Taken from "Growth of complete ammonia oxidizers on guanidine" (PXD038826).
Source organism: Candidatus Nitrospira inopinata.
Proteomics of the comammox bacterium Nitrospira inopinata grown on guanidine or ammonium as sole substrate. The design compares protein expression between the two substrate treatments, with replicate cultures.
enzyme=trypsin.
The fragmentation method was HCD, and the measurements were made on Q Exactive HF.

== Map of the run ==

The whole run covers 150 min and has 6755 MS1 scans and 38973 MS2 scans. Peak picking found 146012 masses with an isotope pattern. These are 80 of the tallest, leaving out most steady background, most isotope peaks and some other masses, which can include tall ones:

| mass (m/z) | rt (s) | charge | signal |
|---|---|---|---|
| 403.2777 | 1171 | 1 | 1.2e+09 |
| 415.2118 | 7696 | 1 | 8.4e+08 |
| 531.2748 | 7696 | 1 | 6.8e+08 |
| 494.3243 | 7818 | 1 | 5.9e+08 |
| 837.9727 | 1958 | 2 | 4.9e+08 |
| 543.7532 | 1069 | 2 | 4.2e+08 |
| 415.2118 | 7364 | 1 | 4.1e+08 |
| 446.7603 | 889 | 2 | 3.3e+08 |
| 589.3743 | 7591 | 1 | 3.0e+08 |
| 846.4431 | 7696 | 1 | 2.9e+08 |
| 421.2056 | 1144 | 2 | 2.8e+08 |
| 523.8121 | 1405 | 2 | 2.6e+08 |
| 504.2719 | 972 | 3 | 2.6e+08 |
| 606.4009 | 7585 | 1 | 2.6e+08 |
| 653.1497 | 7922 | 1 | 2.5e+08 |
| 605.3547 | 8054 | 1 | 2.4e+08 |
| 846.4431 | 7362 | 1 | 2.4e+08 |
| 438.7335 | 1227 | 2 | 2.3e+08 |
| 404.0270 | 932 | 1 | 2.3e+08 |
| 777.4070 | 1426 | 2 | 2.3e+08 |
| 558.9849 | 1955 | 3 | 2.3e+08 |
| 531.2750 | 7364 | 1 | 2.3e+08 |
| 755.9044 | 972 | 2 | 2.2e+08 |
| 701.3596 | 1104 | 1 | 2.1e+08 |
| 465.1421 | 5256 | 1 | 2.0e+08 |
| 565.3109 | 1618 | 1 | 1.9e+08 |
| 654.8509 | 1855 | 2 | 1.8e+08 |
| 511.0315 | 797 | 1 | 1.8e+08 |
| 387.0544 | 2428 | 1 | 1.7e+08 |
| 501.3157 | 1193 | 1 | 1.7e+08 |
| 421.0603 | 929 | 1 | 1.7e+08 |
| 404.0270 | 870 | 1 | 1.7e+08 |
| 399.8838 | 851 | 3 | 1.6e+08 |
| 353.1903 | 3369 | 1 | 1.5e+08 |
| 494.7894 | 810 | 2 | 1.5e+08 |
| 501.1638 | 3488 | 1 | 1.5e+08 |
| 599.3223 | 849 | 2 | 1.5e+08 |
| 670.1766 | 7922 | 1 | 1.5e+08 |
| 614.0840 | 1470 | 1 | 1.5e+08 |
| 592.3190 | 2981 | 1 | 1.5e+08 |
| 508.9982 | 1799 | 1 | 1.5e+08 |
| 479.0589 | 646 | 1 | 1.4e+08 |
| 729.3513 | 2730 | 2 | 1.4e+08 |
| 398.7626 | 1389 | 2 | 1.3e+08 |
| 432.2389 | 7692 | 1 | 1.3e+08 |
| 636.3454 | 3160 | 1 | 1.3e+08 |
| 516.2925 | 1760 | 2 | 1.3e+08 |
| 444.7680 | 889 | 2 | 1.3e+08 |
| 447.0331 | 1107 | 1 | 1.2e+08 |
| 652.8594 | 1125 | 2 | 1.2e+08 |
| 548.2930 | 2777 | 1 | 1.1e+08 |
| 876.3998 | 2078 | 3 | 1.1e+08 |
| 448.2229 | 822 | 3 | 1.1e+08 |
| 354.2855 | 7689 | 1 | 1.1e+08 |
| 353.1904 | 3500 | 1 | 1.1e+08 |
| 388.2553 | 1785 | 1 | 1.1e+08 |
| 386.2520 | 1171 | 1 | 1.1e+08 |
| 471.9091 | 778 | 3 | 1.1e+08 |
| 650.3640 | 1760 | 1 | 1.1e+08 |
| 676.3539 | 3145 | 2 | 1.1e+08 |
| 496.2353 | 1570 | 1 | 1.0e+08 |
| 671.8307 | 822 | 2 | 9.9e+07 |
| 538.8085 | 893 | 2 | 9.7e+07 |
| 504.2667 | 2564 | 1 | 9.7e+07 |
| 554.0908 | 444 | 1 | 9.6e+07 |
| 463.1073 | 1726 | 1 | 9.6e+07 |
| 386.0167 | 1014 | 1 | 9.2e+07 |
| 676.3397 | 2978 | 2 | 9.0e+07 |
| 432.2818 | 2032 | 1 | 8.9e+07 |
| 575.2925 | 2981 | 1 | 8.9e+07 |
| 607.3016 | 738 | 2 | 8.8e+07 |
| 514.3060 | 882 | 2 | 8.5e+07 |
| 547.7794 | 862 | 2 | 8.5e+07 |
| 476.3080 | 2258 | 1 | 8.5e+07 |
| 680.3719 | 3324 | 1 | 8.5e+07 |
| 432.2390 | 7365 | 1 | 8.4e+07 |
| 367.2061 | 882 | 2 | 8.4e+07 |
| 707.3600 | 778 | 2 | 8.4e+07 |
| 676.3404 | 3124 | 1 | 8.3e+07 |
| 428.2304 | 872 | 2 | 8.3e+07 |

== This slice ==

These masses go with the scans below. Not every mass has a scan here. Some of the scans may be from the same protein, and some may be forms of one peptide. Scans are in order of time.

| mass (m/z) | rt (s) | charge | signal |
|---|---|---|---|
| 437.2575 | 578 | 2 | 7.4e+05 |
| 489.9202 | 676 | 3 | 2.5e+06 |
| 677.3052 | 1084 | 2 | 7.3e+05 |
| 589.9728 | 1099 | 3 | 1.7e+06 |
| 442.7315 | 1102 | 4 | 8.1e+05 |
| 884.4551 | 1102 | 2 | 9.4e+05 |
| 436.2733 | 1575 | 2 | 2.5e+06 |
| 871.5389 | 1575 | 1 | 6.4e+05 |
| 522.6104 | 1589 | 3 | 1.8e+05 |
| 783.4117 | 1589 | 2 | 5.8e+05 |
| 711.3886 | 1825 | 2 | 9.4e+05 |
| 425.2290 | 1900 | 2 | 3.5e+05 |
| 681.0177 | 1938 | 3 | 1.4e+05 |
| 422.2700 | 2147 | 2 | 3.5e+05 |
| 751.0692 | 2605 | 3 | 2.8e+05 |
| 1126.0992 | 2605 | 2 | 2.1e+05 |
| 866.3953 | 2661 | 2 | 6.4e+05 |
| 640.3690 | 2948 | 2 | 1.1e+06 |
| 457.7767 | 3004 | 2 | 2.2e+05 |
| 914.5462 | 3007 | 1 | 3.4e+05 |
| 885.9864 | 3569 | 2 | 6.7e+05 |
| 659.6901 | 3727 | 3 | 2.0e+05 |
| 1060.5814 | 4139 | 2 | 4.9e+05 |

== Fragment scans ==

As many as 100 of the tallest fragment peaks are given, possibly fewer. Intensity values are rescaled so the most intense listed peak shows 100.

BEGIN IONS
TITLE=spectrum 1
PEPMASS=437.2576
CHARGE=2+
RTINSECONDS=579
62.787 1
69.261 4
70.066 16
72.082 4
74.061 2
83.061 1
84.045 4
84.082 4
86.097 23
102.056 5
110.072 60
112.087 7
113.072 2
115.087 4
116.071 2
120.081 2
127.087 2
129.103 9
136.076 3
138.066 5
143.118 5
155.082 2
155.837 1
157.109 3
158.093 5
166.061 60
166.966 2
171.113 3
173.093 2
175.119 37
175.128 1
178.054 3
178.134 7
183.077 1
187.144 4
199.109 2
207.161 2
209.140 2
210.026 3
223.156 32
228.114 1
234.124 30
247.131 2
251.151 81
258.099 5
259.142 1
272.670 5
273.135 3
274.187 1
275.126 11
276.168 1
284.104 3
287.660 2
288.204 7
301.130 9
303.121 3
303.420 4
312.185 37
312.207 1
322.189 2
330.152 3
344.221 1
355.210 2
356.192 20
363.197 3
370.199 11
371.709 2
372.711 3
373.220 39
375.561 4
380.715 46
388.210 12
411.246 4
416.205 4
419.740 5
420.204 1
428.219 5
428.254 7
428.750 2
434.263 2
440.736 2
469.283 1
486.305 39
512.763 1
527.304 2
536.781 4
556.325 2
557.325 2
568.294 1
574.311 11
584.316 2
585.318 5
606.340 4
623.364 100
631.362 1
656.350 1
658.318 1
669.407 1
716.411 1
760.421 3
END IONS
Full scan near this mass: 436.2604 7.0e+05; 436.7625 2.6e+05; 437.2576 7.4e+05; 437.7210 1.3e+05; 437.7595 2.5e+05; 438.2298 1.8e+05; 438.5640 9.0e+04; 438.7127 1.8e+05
Interpreted peaks:
175.12 → y1+ +R
276.17 → y2+ +T
373.22 → y3+ +P
486.31 → y4+ +L
623.36 → y5+ +H
312.19 → y5++
760.42 → y6+ +H
380.72 → y6++
251.15 → b2+ +IH
388.21 → b3+ +H
157.11 → y1-H2O+
158.09 → y1-NH3+
259.14 → y2-NH3+
355.21 → y3-H2O+
356.19 → y3-NH3+
469.28 → y4-NH3+
606.34 → y5-NH3+
371.71 → y6-H2O++
370.20 → b3-H2O+
223.16 → a2+
428.25 → p-H2O++
171.11 → internal PT-CO
199.11 → internal PT
247.13 → internal HH-CO
275.13 → internal HH
70.07 → Imm-P
74.06 → Imm-T
86.10 → Imm-L/I
110.07 → Imm-H
112.09 → Imm-R-NH3
Top hit: IHHLPTR
P(correct): 99%

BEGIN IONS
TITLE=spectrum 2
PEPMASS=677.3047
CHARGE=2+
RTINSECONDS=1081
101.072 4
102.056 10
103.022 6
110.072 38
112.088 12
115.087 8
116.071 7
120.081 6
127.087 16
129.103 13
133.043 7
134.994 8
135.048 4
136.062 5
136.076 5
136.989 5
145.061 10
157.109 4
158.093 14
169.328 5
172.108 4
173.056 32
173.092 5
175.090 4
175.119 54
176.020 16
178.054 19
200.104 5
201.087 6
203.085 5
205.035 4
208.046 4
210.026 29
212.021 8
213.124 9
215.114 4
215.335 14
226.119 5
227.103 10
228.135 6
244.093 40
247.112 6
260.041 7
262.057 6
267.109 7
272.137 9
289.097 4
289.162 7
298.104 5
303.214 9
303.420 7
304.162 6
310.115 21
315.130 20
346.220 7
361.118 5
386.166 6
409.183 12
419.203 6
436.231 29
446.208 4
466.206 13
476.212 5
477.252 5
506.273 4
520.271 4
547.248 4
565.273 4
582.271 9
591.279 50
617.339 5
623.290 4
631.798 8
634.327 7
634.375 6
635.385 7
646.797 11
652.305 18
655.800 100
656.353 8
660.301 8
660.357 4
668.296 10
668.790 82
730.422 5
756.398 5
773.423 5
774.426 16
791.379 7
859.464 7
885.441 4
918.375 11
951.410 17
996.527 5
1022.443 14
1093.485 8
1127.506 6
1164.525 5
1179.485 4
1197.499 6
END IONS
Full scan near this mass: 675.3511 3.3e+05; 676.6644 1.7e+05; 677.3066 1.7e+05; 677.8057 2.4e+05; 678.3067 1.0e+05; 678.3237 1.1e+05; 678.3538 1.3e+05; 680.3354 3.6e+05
Interpreted peaks:
175.12 → y1+ +R
289.16 → y3+ +GG
436.23 → y4+ +F
565.27 → y5+ +E
652.31 → y6+ +S
591.28 → y11++
173.06 → b1+ +[Carbamyl]-E
244.09 → b2+ +A
315.13 → b3+ +A
386.17 → b4+ +A
918.38 → b8+
1179.49 → b11+ +FGG
157.11 → y1-H2O+
158.09 → y1-NH3+
215.11 → y2-NH3+
272.14 → y3-NH3+
419.20 → y4-NH3+
791.38 → y7-NH3+
951.41 → y8-NH3+
476.21 → y8-NH3++
1022.44 → y9-NH3+
1093.49 → y10-NH3+
547.25 → y10-NH3++
1164.53 → y11-NH3+
582.27 → y11-H2O++
145.06 → a1+
668.30 → p-H2O++
668.79 → p-NH3++
102.06 → Imm-E
112.09 → Imm-R-NH3
120.08 → Imm-F
133.04 → Imm-C(cam)
Top hit: [Carbamyl]-EAAAC[Carbamidomethyl]RSEFGGR
P(correct): 90%

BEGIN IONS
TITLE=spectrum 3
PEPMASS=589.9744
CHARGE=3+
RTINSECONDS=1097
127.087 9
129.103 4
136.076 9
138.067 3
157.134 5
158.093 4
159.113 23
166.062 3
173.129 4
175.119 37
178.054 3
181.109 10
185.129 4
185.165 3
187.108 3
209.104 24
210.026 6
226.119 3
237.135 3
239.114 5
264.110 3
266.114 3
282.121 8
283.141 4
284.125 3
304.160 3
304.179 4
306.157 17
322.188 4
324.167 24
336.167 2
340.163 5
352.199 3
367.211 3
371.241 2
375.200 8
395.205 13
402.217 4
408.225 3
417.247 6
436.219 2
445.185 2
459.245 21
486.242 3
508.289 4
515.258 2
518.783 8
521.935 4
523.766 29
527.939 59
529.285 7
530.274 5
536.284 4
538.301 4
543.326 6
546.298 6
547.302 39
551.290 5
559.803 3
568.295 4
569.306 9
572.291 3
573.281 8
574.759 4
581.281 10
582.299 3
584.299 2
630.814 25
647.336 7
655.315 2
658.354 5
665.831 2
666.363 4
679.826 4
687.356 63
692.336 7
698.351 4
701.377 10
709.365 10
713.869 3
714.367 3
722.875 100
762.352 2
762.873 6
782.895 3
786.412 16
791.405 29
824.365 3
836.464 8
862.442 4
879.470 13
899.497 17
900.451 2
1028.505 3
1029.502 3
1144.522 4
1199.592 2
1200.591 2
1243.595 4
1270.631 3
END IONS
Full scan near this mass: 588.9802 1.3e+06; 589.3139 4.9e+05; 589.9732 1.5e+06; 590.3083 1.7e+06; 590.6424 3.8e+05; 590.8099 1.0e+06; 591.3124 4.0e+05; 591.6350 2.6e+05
Interpreted peaks:
175.12 → y1+ +R
304.16 → y2+ +E
417.25 → y3+ +L
647.34 → y5+ +TE
459.25 → y7++ +NR
523.77 → y8++ +E
581.28 → y9++ +D
630.81 → y10++ +V
687.36 → y11++ +I
722.88 → y12++ +A
791.41 → y13++ +H
527.94 → y13+++
187.11 → b2+ +SV
324.17 → b3+ +H
395.21 → b4+ +A
508.29 → b5+ +I
304.18 → b6++ +V
158.09 → y1-NH3+
786.41 → y6-NH3+
900.45 → y7-NH3+
1028.51 → y8-H2O+
1029.50 → y8-NH3+
515.26 → y8-NH3++
1144.52 → y9-NH3+
1243.60 → y10-NH3+
713.87 → y12-H2O++
714.37 → y12-NH3++
782.90 → y13-NH3++
306.16 → b3-H2O+
159.11 → a2+
367.21 → a4+
584.30 → p-NH3+++
157.13 → internal AI-CO
181.11 → internal HA-CO
185.13 → internal AI
209.10 → internal HA
237.14 → internal VH
322.19 → internal HAI
Top hit: SVHAIVDENRTELER
P(correct): 99%

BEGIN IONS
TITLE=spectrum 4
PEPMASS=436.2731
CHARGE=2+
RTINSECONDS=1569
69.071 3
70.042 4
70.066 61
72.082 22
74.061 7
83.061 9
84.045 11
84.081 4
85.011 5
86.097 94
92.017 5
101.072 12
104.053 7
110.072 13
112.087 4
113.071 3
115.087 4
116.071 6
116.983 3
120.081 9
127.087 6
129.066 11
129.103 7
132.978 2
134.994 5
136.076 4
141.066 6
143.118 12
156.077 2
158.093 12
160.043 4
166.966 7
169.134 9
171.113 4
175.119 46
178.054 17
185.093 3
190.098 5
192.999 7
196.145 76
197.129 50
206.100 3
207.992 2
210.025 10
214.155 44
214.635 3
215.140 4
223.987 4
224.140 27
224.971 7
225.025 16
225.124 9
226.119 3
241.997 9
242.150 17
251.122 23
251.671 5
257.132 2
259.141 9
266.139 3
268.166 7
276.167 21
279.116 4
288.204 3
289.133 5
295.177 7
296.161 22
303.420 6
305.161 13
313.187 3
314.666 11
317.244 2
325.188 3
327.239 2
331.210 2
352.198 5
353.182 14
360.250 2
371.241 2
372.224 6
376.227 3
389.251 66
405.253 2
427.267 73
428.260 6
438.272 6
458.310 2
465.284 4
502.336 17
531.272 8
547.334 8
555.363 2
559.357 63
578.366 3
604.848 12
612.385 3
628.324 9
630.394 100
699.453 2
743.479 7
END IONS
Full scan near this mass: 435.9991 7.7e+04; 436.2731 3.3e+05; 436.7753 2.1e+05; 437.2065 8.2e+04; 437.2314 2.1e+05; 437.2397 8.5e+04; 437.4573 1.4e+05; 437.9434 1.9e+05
Interpreted peaks:
175.12 → y1+ +R
276.17 → y2+ +T
389.25 → y3+ +L
502.34 → y4+ +I
251.67 → y4++
559.36 → y5+ +G
630.39 → y6+ +A
743.48 → y7+ +L
242.15 → b2+ +QL
313.19 → b3+ +A
158.09 → y1-NH3+
259.14 → y2-NH3+
371.24 → y3-H2O+
372.22 → y3-NH3+
612.39 → y6-H2O+
224.14 → b2-H2O+
225.12 → b2-NH3+
295.18 → b3-H2O+
296.16 → b3-NH3+
352.20 → b4-H2O+
353.18 → b4-NH3+
465.28 → b5-H2O+
578.37 → b6-H2O+
101.07 → a1+
214.16 → a2+
427.27 → p-H2O++
129.07 → internal AG
143.12 → internal GI-CO
171.11 → internal GI
197.13 → internal LT-H2O
215.14 → internal LT
74.06 → Imm-T
84.05 → Imm-Q-NH3
86.10 → Imm-L/I
112.09 → Imm-R-NH3
Top hit: QLAGILTR
P(correct): 99%

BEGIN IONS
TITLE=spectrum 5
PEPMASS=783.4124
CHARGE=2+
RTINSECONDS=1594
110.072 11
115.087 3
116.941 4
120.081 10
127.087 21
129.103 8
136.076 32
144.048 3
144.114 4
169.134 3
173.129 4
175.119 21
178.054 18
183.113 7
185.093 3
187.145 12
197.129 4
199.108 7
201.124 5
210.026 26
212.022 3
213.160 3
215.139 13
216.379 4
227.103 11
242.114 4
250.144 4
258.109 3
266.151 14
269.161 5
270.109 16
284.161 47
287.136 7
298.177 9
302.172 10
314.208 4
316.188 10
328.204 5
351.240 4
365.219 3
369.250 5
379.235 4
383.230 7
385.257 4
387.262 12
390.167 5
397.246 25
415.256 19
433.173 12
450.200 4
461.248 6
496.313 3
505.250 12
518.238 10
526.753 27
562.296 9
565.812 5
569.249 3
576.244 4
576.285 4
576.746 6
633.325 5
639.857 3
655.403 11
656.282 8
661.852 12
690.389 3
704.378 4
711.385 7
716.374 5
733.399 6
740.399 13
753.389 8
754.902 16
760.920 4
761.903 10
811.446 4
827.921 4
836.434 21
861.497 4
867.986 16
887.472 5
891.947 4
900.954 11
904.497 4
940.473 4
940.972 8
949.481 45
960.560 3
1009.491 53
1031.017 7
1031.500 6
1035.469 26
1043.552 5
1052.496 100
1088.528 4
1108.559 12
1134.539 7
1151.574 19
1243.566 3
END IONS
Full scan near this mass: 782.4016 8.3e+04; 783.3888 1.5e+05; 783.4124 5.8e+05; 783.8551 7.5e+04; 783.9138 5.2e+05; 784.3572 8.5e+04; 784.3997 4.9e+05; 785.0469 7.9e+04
Interpreted peaks:
175.12 → y1+ +R
569.25 → y4+ +AC[Carbamidomethyl]Y
656.28 → y5+ +S
1052.50 → y8+ +PK[Carbamyl]Q
526.75 → y8++
1151.57 → y9+ +V
576.29 → y9++
201.12 → b2+ +VT
302.17 → b3+ +T
415.26 → b4+ +I
1035.47 → y8-NH3+
518.24 → y8-NH3++
1134.54 → y9-NH3+
183.11 → b2-H2O+
284.16 → b3-H2O+
397.25 → b4-H2O+
496.31 → b5-H2O+
383.23 → b7-NH3++
173.13 → a2+
387.26 → a4+
287.14 → internal QSA
298.18 → internal TTI-H2O
314.21 → internal TIV
316.19 → internal TTI
136.08 → Imm-Y
Top hit: VTTIVPK[Carbamyl]QSAC[Carbamidomethyl]YR
P(correct): 90%

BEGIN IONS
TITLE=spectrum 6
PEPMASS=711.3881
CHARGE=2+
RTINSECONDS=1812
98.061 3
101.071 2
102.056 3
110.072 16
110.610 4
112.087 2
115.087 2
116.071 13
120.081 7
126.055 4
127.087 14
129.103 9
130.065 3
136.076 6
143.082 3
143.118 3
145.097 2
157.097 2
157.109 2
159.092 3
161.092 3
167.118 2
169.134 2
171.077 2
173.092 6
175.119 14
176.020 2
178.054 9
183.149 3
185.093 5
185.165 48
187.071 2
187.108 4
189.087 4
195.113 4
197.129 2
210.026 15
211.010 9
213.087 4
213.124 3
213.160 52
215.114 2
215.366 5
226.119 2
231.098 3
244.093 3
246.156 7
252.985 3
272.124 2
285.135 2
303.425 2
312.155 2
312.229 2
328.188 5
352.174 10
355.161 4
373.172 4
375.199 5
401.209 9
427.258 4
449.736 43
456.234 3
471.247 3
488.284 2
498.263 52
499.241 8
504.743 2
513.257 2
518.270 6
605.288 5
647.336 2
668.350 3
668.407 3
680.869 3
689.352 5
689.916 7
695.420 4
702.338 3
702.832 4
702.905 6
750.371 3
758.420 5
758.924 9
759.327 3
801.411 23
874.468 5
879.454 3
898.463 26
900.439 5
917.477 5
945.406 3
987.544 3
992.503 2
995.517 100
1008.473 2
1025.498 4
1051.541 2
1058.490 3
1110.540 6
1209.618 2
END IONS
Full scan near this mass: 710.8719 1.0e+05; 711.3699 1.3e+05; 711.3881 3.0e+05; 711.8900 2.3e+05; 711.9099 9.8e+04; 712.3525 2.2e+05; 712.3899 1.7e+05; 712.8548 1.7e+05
Interpreted peaks:
175.12 → y1+ +R
246.16 → y2+ +A
375.20 → y3+ +E
605.29 → y5+ +TE
801.41 → y7+ +PV
401.21 → y7++
898.46 → y8+ +P
449.74 → y8++
995.52 → y9+ +P
498.26 → y9++
1110.54 → y10+ +D
1209.62 → y11+ +V
213.16 → b2+ +VL
312.23 → b3+ +V
427.26 → b4+ +D
157.11 → y1-H2O+
185.17 → a2+
167.12 → internal PP-CO
169.13 → internal PV-CO
185.09 → internal DP-CO
195.11 → internal PP
197.13 → internal PV
213.09 → internal DP
231.10 → internal TE
312.16 → internal VDP
328.19 → internal LVD
102.06 → Imm-E
112.09 → Imm-R-NH3
Top hit: VLVDPPPVTEEAR
P(correct): 99%

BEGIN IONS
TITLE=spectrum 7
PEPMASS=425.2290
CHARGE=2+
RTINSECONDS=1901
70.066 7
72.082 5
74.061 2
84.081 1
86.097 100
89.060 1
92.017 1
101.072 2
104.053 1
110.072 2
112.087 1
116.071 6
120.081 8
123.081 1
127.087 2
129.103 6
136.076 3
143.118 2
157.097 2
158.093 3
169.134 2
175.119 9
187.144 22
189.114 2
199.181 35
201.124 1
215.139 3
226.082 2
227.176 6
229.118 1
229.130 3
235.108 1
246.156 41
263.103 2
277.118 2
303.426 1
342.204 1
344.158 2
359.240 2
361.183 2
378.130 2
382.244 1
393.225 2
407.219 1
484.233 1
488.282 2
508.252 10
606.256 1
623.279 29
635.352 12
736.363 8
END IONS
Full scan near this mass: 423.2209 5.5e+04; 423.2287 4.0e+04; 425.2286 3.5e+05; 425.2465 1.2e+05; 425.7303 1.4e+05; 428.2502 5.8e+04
Interpreted peaks:
175.12 → y1+ +R
246.16 → y2+ +A
361.18 → y3+ +D
508.25 → y4+ +F
623.28 → y5+ +D
736.36 → y6+ +L
227.18 → b2+ +LL
342.20 → b3+ +D
158.09 → y1-NH3+
229.13 → y2-NH3+
344.16 → y3-NH3+
606.26 → y5-NH3+
199.18 → a2+
201.12 → internal LD-CO
229.12 → internal LD
235.11 → internal DF-CO
263.10 → internal DF
378.13 → internal DFD
86.10 → Imm-L/I
112.09 → Imm-R-NH3
120.08 → Imm-F
Top hit: LLDFDAR
P(correct): 99%

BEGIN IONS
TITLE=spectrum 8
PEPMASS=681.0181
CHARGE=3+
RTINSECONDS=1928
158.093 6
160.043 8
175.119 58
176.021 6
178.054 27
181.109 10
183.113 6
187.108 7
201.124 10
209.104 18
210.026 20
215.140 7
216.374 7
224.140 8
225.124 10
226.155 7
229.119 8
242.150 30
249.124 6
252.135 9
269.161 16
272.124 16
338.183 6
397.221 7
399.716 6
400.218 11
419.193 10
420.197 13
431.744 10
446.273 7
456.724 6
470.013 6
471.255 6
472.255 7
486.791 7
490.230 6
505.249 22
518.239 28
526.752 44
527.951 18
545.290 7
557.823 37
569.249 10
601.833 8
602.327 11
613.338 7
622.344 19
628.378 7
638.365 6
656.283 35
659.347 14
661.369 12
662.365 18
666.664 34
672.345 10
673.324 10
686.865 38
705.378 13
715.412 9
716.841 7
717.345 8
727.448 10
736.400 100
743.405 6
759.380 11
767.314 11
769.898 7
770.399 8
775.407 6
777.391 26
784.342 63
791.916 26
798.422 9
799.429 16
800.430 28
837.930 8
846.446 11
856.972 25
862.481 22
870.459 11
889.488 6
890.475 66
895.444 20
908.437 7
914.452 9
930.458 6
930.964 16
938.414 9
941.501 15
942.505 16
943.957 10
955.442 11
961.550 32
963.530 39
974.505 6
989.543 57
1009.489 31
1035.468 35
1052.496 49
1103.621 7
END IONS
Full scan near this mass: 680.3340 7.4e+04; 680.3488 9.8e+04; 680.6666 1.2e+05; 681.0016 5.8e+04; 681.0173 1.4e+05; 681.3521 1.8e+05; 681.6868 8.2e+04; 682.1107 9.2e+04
Relative to scan 5, the neutral mass is about 475.22 Da heavier. The peaks in common include that scan's y1+, y4+, y5+, y8+ and y8++. Shifted by that mass: scan 5's b3+ to 777.39 (b7+ here), b4+ to 890.48 (b8+ here).
Interpreted peaks:
175.12 → y1+ +R
338.18 → y2+ +Y
569.25 → y4+ +AC[Carbamidomethyl]
656.28 → y5+ +S
784.34 → y6+ +Q
955.44 → y7+ +K[Carbamyl]
1052.50 → y8+ +P
526.75 → y8++
777.39 → b7+
890.48 → b8+ +I
989.54 → b9+ +V
158.09 → y1-NH3+
767.31 → y6-NH3+
938.41 → y7-NH3+
1035.47 → y8-NH3+
518.24 → y8-NH3++
759.38 → b7-H2O+
862.48 → a8+
961.55 → a9+
397.22 → internal PK[Carbamyl]Q
Top hit: FDGRVTTIVPK[Carbamyl]QSAC[Carbamidomethyl]YR
P(correct): 90%

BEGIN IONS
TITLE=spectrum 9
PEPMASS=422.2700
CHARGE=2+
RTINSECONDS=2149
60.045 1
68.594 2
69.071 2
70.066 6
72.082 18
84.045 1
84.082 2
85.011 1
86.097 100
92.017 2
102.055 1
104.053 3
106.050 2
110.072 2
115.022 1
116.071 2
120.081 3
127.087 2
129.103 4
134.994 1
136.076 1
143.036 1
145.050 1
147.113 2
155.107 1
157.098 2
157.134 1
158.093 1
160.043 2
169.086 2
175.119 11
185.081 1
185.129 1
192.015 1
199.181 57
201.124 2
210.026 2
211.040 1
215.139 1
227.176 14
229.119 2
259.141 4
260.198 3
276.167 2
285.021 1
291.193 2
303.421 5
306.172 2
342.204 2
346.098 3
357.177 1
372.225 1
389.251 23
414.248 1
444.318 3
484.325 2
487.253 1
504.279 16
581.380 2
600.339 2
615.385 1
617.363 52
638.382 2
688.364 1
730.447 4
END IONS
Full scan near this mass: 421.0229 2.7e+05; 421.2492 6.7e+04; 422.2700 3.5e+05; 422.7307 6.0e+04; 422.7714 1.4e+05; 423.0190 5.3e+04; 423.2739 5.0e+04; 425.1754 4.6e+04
Interpreted peaks:
175.12 → y1+ +R
276.17 → y2+ +T
389.25 → y3+ +I
504.28 → y4+ +D
617.36 → y5+ +L
730.45 → y6+ +I
227.18 → b2+ +LI
158.09 → y1-NH3+
259.14 → y2-NH3+
372.23 → y3-NH3+
487.25 → y4-NH3+
600.34 → y5-NH3+
199.18 → a2+
201.12 → internal LD-CO
215.14 → internal IT
229.12 → internal LD
342.20 → internal ILD
86.10 → Imm-L/I
Top hit: LILDITR
P(correct): 99%

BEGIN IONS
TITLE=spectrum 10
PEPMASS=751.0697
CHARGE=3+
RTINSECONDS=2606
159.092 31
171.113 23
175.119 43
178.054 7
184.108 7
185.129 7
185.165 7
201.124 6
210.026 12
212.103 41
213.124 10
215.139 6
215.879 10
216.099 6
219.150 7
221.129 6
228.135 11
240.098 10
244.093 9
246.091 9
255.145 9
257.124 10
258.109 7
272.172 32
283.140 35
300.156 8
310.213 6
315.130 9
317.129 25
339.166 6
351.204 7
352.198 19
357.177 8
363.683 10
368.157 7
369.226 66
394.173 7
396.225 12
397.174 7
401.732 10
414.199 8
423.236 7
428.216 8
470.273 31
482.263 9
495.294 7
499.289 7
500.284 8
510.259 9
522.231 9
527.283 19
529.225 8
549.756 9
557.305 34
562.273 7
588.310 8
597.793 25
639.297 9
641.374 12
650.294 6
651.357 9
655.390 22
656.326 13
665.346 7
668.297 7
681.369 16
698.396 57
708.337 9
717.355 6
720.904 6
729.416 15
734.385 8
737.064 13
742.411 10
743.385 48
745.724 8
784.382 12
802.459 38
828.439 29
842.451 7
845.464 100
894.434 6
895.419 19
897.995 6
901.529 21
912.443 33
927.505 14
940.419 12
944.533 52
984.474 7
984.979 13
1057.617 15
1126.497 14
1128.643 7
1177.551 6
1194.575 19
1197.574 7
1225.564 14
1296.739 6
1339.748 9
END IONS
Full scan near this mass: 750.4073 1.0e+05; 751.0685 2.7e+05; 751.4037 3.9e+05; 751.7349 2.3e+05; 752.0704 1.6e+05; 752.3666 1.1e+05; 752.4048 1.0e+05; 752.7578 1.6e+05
Interpreted peaks:
175.12 → y1+ +R
272.17 → y2+ +P
369.23 → y3+ +P
470.27 → y4+ +T
641.37 → y5+ +K[Carbamyl]
698.40 → y6+ +G
845.46 → y7+ +F
423.24 → y7++
944.53 → y8+ +V
1057.62 → y9+ +L
1339.75 → y12+ +PNA
171.11 → b2+ +VA
300.16 → b3+ +E
414.20 → b4+ +N
527.28 → b5+ +L
656.33 → b6+ +E
784.38 → b7+ +Q
912.44 → b8+ +Q
1194.58 → b11+ +PNA
255.15 → y2-NH3+
352.20 → y3-NH3+
681.37 → y6-NH3+
828.44 → y7-NH3+
927.51 → y8-NH3+
397.17 → b4-NH3+
510.26 → b5-NH3+
639.30 → b6-NH3+
894.43 → b8-H2O+
895.42 → b8-NH3+
1177.55 → b11-NH3+
499.29 → a5+
184.11 → internal PN-CO
185.13 → internal AL
212.10 → internal PN
216.10 → internal EN-CO
228.14 → internal NL
240.10 → internal EQ-H2O
244.09 → internal EN
257.12 → internal QQ
258.11 → internal EQ
283.14 → internal PNA
315.13 → internal AEN
339.17 → internal ENL-H2O
357.18 → internal ENL
396.23 → internal PNAL
428.22 → internal AENL
495.29 → internal PNALV
Top hit: VAENLEQQPNALVFGK[Carbamyl]TPPR
P(correct): 90%

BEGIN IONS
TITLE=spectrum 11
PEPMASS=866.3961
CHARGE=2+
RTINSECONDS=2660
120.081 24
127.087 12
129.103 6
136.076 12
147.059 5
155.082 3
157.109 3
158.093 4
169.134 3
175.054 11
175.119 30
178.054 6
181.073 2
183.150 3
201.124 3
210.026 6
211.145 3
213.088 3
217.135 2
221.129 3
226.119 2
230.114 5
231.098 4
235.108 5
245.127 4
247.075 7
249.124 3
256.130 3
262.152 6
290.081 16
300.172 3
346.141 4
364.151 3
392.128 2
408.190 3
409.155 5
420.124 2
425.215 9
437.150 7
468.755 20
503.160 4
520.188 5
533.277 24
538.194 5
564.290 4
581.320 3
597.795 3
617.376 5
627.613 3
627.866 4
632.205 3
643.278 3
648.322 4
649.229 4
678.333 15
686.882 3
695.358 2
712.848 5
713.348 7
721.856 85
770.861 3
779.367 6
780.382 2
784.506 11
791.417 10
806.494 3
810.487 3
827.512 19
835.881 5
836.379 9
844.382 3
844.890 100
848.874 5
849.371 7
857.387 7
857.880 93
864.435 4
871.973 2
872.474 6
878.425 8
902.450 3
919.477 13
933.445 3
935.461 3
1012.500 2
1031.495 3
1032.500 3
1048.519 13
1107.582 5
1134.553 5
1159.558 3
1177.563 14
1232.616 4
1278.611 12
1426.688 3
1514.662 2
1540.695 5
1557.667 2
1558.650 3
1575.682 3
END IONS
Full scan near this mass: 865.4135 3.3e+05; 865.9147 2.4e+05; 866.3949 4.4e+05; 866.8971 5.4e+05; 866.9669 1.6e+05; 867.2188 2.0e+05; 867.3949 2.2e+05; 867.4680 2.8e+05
Interpreted peaks:
175.12 → y1+ +R
262.15 → y2+ +S
425.22 → y3+ +Y
581.32 → y4+ +R
695.36 → y5+ +N
468.76 → y7++ +QI
533.28 → y8++ +E
597.80 → y9++ +E
648.32 → y10++ +T
721.86 → y11++ +F
779.37 → y12++ +D
175.05 → b1+ +[Carbamyl]-M
290.08 → b2+ +D
437.15 → b3+ +F
538.19 → b4+ +T
1557.67 → b12+
157.11 → y1-H2O+
158.09 → y1-NH3+
245.13 → y2-NH3+
408.19 → y3-NH3+
564.29 → y4-NH3+
678.33 → y5-NH3+
791.42 → y6-NH3+
919.48 → y7-NH3+
1048.52 → y8-NH3+
1177.56 → y9-NH3+
1278.61 → y10-NH3+
712.85 → y11-H2O++
713.35 → y11-NH3++
1540.70 → y12-NH3+
770.86 → y12-NH3++
520.19 → b4-H2O+
649.23 → b5-H2O+
147.06 → a1+
409.16 → a3+
857.39 → p-H2O++
857.88 → p-NH3++
213.09 → internal TE-H2O
221.13 → internal FT-CO
231.10 → internal TE
249.12 → internal FT
346.14 → internal DFT-H2O
364.15 → internal DFT
120.08 → Imm-F
136.08 → Imm-Y
Top hit: [Carbamyl]-MDFTEEQINRYSR
P(correct): 90%

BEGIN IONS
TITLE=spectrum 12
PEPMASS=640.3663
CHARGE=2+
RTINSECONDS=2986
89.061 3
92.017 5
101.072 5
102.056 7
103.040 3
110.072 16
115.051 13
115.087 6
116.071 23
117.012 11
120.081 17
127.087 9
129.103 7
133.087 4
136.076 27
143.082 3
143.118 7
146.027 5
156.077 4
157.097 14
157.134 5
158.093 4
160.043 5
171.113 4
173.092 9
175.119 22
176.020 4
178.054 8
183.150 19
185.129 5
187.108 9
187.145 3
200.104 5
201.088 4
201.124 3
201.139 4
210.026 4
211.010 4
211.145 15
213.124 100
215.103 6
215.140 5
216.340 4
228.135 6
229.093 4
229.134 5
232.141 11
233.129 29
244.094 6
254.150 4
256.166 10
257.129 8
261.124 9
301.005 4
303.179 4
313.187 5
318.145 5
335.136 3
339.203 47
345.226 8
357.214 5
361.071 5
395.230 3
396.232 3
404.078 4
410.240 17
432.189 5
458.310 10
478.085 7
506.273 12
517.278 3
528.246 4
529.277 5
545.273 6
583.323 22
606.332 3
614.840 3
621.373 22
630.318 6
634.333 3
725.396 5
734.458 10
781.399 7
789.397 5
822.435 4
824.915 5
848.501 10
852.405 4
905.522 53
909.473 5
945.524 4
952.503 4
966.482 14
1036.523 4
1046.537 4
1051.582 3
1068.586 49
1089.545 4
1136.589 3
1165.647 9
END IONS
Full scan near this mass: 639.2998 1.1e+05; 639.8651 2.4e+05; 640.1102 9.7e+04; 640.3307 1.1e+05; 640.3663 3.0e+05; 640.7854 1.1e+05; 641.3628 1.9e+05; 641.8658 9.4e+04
Interpreted peaks:
175.12 → y1+ +R
232.14 → y2+ +G
345.23 → y3+ +L
458.31 → y4+ +L
621.37 → y5+ +Y
734.46 → y6+ +L
848.50 → y7+ +N
905.52 → y8+ +G
1068.59 → y9+ +Y
1165.65 → y10+ +P
583.32 → y10++
211.15 → b2+ +LP
545.27 → b5+ +YGN
158.09 → y1-NH3+
528.25 → b5-NH3+
183.15 → a2+
517.28 → a5+
318.15 → internal PYG
335.14 → internal YGN
432.19 → internal PYGN
136.08 → Imm-Y
Top hit: LPYGNLYLLGR picked at isotope +1
P(correct): 99%

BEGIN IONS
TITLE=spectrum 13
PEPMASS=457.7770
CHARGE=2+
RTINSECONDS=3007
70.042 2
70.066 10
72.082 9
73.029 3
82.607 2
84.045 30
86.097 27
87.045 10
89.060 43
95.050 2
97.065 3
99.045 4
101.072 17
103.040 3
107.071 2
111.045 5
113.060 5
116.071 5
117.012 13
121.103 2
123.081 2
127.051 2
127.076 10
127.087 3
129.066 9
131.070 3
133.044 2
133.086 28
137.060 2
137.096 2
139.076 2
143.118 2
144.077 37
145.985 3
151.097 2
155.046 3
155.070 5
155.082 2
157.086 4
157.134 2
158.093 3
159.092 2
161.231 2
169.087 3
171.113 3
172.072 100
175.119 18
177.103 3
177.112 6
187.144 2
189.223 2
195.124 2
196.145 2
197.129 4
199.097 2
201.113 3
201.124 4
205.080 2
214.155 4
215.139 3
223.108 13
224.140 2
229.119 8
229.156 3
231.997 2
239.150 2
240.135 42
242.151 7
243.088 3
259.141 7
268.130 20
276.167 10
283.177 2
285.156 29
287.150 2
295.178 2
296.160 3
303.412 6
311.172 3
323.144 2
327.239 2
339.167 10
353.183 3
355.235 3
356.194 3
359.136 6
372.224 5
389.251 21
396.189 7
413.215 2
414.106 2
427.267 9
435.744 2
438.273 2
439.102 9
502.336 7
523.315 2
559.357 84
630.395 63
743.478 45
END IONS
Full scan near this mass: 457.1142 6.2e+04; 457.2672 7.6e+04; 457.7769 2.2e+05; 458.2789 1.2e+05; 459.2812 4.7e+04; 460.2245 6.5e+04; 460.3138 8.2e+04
Compared with scan 4, the neutral mass is about 43.01 Da heavier. Shared peaks include that scan's y1+, y2+, y3+, y4+, y5+, y6+ and y7+. Shifted by that mass: scan 4's b2+ to 285.16, b3+ to 356.19.
Interpreted peaks:
175.12 → y1+ +R
276.17 → y2+ +T
389.25 → y3+ +L
502.34 → y4+ +I
559.36 → y5+ +G
630.40 → y6+ +A
743.48 → y7+ +L
172.07 → b1+ +[Carbamyl]-Q
285.16 → b2+ +L
356.19 → b3+ +A
413.22 → b4+ +G
158.09 → y1-NH3+
259.14 → y2-NH3+
372.22 → y3-NH3+
268.13 → b2-NH3+
339.17 → b3-NH3+
396.19 → b4-NH3+
144.08 → a1+
129.07 → internal AG
143.12 → internal GI-CO
171.11 → internal GI
187.14 → internal LT-CO
197.13 → internal LT-H2O
215.14 → internal LT
242.15 → internal LAG
355.24 → internal LAGI
84.05 → Imm-Q-NH3
86.10 → Imm-L/I
101.07 → Imm-Q
Top hit: [Carbamyl]-QLAGILTR
P(correct): 85%

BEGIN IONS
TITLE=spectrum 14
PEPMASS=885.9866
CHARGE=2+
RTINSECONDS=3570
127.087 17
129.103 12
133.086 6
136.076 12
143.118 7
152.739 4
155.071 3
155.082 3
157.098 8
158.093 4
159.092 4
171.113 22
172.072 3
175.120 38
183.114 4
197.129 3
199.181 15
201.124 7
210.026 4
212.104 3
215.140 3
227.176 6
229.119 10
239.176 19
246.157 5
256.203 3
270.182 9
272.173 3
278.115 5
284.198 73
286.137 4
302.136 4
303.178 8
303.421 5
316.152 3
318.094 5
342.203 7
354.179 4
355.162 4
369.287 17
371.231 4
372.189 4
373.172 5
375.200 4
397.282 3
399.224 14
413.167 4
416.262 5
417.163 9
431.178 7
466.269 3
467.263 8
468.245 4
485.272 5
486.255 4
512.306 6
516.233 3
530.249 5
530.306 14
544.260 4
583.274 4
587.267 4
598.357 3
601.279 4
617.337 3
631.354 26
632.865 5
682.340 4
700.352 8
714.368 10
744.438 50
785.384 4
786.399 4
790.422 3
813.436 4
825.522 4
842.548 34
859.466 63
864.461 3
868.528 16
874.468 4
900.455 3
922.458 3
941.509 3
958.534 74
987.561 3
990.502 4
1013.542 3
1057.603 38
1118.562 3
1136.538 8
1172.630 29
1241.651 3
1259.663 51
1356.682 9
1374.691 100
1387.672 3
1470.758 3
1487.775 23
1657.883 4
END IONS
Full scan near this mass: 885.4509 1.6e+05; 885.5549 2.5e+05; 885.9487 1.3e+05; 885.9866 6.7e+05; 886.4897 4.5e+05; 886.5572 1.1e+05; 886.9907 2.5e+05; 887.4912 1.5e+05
Interpreted peaks:
175.12 → y1+ +R
303.18 → y2+ +Q
416.26 → y3+ +L
530.31 → y4+ +N
631.35 → y5+ +T
744.44 → y6+ +L
859.47 → y7+ +D
958.53 → y8+ +V
1057.60 → y9+ +V
1172.63 → y10+ +D
1259.66 → y11+ +S
1374.69 → y12+ +D
1487.78 → y13+ +I
1657.88 → y15+ +GL
171.11 → b2+ +IG
284.20 → b3+ +L
397.28 → b4+ +I
512.31 → b5+ +D
714.37 → b7+ +SD
813.44 → b8+ +V
158.09 → y1-NH3+
941.51 → y8-NH3+
1356.68 → y12-H2O+
1470.76 → y13-NH3+
143.12 → a2+
256.20 → a3+
369.29 → a4+
197.13 → internal LT-H2O
199.18 → internal LI-CO
201.12 → internal ID-CO
215.14 → internal LT
227.18 → internal LI
229.12 → internal ID
302.14 → internal SDV
316.15 → internal IDS
318.09 → internal DSD
342.20 → internal LID
399.22 → internal GLID
417.16 → internal DSDV
431.18 → internal IDSD
Top hit: IGLIDSDVVDLTNLQR
P(correct): 99%

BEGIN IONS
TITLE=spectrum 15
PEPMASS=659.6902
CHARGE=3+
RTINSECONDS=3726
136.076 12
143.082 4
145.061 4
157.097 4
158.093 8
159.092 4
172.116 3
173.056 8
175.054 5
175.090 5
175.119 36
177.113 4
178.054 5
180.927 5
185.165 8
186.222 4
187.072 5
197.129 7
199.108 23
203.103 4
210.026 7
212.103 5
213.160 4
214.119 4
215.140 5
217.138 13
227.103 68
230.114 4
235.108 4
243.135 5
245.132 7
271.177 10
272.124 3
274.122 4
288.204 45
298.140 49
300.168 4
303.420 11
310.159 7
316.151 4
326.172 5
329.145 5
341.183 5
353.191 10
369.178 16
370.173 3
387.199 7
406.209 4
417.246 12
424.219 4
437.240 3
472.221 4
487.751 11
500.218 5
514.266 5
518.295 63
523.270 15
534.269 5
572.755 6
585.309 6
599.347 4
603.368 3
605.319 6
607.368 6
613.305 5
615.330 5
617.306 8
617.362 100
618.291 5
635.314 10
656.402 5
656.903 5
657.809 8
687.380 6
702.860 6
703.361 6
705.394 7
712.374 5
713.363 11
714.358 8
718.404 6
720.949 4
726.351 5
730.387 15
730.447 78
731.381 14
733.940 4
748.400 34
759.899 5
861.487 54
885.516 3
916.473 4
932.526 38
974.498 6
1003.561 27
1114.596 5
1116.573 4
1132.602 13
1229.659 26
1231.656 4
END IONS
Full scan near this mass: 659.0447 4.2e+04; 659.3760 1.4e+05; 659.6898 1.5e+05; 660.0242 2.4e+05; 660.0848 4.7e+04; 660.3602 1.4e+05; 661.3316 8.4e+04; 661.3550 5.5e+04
Interpreted peaks:
175.12 → y1+ +R
288.20 → y2+ +L
417.25 → y3+ +E
518.30 → y4+ +T
617.36 → y5+ +V
730.45 → y6+ +L
861.49 → y7+ +M
932.53 → y8+ +A
1003.56 → y9+ +A
1132.60 → y10+ +E
1229.66 → y11+ +P
615.33 → y11++
235.11 → b2+ +FS
406.21 → b3+ +K[Carbamyl]
534.27 → b4+ +Q
635.31 → b5+ +T
748.40 → b6+ +L
974.50 → b8+ +PE
487.75 → b8++
523.27 → b9++ +A
1116.57 → b10+ +A
730.39 → b13++ +MLV
158.09 → y1-NH3+
271.18 → y2-NH3+
599.35 → y5-H2O+
1114.60 → y10-H2O+
617.31 → b5-H2O+
618.29 → b5-NH3+
731.38 → b6-NH3+
514.27 → b9-H2O++
143.08 → internal AA
185.17 → internal LV-CO
197.13 → internal TL-H2O
199.11 → internal PE-CO
212.10 → internal QT-H2O
213.16 → internal LV
215.14 → internal TL
217.14 → internal ML-CO
227.10 → internal PE
230.11 → internal QT
243.14 → internal EL
245.13 → internal ML
272.12 → internal EAA
274.12 → internal AAM
298.14 → internal PEA
300.17 → internal K[Carbamyl]Q
369.18 → internal PEAA
387.20 → internal SK[Carbamyl]Q
500.22 → internal PEAAM
613.31 → internal PEAAML
Top hit: FSK[Carbamyl]QTLPEAAMLVTELR
P(correct): 80%
Close rivals: [Carbamyl]-FSKQTLPEAAMLVTELR [10%]
The fragments leave the site open.

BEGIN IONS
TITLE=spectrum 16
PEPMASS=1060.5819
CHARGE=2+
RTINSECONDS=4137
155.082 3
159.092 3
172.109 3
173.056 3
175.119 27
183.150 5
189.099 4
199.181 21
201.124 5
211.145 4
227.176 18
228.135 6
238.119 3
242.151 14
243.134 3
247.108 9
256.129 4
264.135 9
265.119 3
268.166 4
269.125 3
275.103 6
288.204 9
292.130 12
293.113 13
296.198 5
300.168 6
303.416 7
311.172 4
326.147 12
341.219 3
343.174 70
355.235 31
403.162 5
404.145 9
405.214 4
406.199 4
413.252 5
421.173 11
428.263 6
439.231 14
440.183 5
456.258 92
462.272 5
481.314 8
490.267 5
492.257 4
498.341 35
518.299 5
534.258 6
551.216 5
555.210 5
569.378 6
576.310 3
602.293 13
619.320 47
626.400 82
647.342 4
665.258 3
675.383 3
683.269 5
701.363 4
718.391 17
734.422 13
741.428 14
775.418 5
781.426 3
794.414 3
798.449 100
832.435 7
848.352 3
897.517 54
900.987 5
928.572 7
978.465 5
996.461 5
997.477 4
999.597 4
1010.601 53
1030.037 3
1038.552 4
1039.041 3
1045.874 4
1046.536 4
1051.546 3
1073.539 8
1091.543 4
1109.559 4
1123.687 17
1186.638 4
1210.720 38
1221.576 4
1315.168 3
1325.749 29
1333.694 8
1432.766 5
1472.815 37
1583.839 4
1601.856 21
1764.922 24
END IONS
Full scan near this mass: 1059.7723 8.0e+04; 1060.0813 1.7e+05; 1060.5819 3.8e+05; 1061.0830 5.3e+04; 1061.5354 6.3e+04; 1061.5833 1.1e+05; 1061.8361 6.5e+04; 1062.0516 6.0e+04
Interpreted peaks:
175.12 → y1+ +R
288.20 → y2+ +L
498.34 → y4+ +PI
569.38 → y5+ +A
626.40 → y6+ +G
741.43 → y7+ +D
798.45 → y8+ +G
897.52 → y9+ +V
1010.60 → y10+ +L
1123.69 → y11+ +L
1210.72 → y12+ +S
1325.75 → y13+ +D
1472.82 → y14+ +F
1601.86 → y15+ +E
1764.92 → y16+ +Y
227.18 → b2+ +LL
355.24 → b3+ +Q
518.30 → b4+ +Y
647.34 → b5+ +E
794.41 → b6+ +F
996.46 → b8+ +DS
1109.56 → b9+ +L
481.31 → y4-NH3+
781.43 → y8-NH3+
1583.84 → y15-H2O+
978.47 → b8-H2O+
1091.54 → b9-H2O+
199.18 → a2+
173.06 → internal GD
183.15 → internal PI-CO
201.12 → internal SL
211.15 → internal PI
242.15 → internal LQ
264.14 → internal QY-CO
265.12 → internal YE-CO
275.10 → internal YE-H2O
292.13 → internal QY
293.11 → internal YE
403.16 → internal QYE-H2O
405.21 → internal LQY
421.17 → internal QYE
440.18 → internal YEF
534.26 → internal LQYE
555.21 → internal YEFD
Top hit: LLQYEFDSLLVGDGAPILR picked at isotope +1
P(correct): 99%

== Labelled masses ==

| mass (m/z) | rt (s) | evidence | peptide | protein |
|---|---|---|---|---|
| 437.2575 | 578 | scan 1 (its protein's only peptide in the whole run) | IHHLPTR | ccmA (rests on one peptide) |
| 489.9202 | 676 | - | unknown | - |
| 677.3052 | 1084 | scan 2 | [Carbamyl]-EAAAC[Carbamidomethyl]RSEFGGR | Metallo-beta-lactamase domain-containing protein (A0A0S4KUG6) |
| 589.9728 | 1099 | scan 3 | SVHAIVDENRTELER | Putative ABC-type transport system, periplasmic binding component (A0A0S4KTH7) |
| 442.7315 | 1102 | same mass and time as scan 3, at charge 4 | SVHAIVDENRTELER | Putative ABC-type transport system, periplasmic binding component (A0A0S4KTH7) |
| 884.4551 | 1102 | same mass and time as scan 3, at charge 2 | SVHAIVDENRTELER | Putative ABC-type transport system, periplasmic binding component (A0A0S4KTH7) |
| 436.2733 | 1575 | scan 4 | QLAGILTR | Putative ABC-type transport system, periplasmic binding component (A0A0S4KTH7) |
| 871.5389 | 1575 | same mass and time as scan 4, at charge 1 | QLAGILTR | Putative ABC-type transport system, periplasmic binding component (A0A0S4KTH7) |
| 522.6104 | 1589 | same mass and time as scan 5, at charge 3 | VTTIVPK[Carbamyl]QSAC[Carbamidomethyl]YR | moeB |
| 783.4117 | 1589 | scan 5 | VTTIVPK[Carbamyl]QSAC[Carbamidomethyl]YR | moeB |
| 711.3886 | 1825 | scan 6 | VLVDPPPVTEEAR | Metallo-beta-lactamase domain-containing protein (A0A0S4KUG6) |
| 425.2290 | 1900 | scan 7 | LLDFDAR | moeB |
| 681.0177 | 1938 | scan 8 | FDGRVTTIVPK[Carbamyl]QSAC[Carbamidomethyl]YR | moeB |
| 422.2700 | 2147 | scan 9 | LILDITR | Putative ABC-type transport system, periplasmic binding component (A0A0S4KTH7) |
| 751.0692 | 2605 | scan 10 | VAENLEQQPNALVFGK[Carbamyl]TPPR | Putative ABC-type transport system, periplasmic binding component (A0A0S4KTH7) |
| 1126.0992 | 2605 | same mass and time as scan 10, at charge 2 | VAENLEQQPNALVFGK[Carbamyl]TPPR | Putative ABC-type transport system, periplasmic binding component (A0A0S4KTH7) |
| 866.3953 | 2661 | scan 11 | [Carbamyl]-MDFTEEQINRYSR | moeB |
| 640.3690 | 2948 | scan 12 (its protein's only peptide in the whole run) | LPYGNLYLLGR picked at isotope +1 | LPS-assembly protein LptD (A0A0S4KX74) (rests on one peptide) |
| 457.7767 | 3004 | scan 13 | [Carbamyl]-QLAGILTR | Putative ABC-type transport system, periplasmic binding component (A0A0S4KTH7) |
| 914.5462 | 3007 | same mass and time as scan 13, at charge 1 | [Carbamyl]-QLAGILTR | Putative ABC-type transport system, periplasmic binding component (A0A0S4KTH7) |
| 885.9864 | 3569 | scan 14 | IGLIDSDVVDLTNLQR | moeB |
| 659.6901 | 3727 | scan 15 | FSK[Carbamyl]QTLPEAAMLVTELR (site uncertain) | Putative ABC-type transport system, periplasmic binding component (A0A0S4KTH7) |
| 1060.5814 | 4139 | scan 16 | LLQYEFDSLLVGDGAPILR picked at isotope +1 | Metallo-beta-lactamase domain-containing protein (A0A0S4KUG6) |

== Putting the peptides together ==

- Scans 2, 6 and 16: 3 peptides of Metallo-beta-lactamase domain-containing protein (NITINOP_1807, A0A0S4KUG6, Candidatus Nitrospira). These scans cover residues 34-46, 68-79 and 168-186 of its 200 residues.
- Scans 3, 4, 9, 10, 13 and 15: 5 peptides of Putative ABC-type transport system, periplasmic binding component (NITINOP_0652, A0A0S4KTH7, Candidatus Nitrospira). These scans cover residues 82-88 and 257-316 of its 321 residues.
- Scans 5, 7, 8, 11 and 14: 5 peptides of Molybdopterin-synthase adenylyltransferase (moeB, A0A0S4KXU1, Candidatus Nitrospira). These scans cover residues 1-13, 57-72, 156-172 and 223-229 of its 270 residues.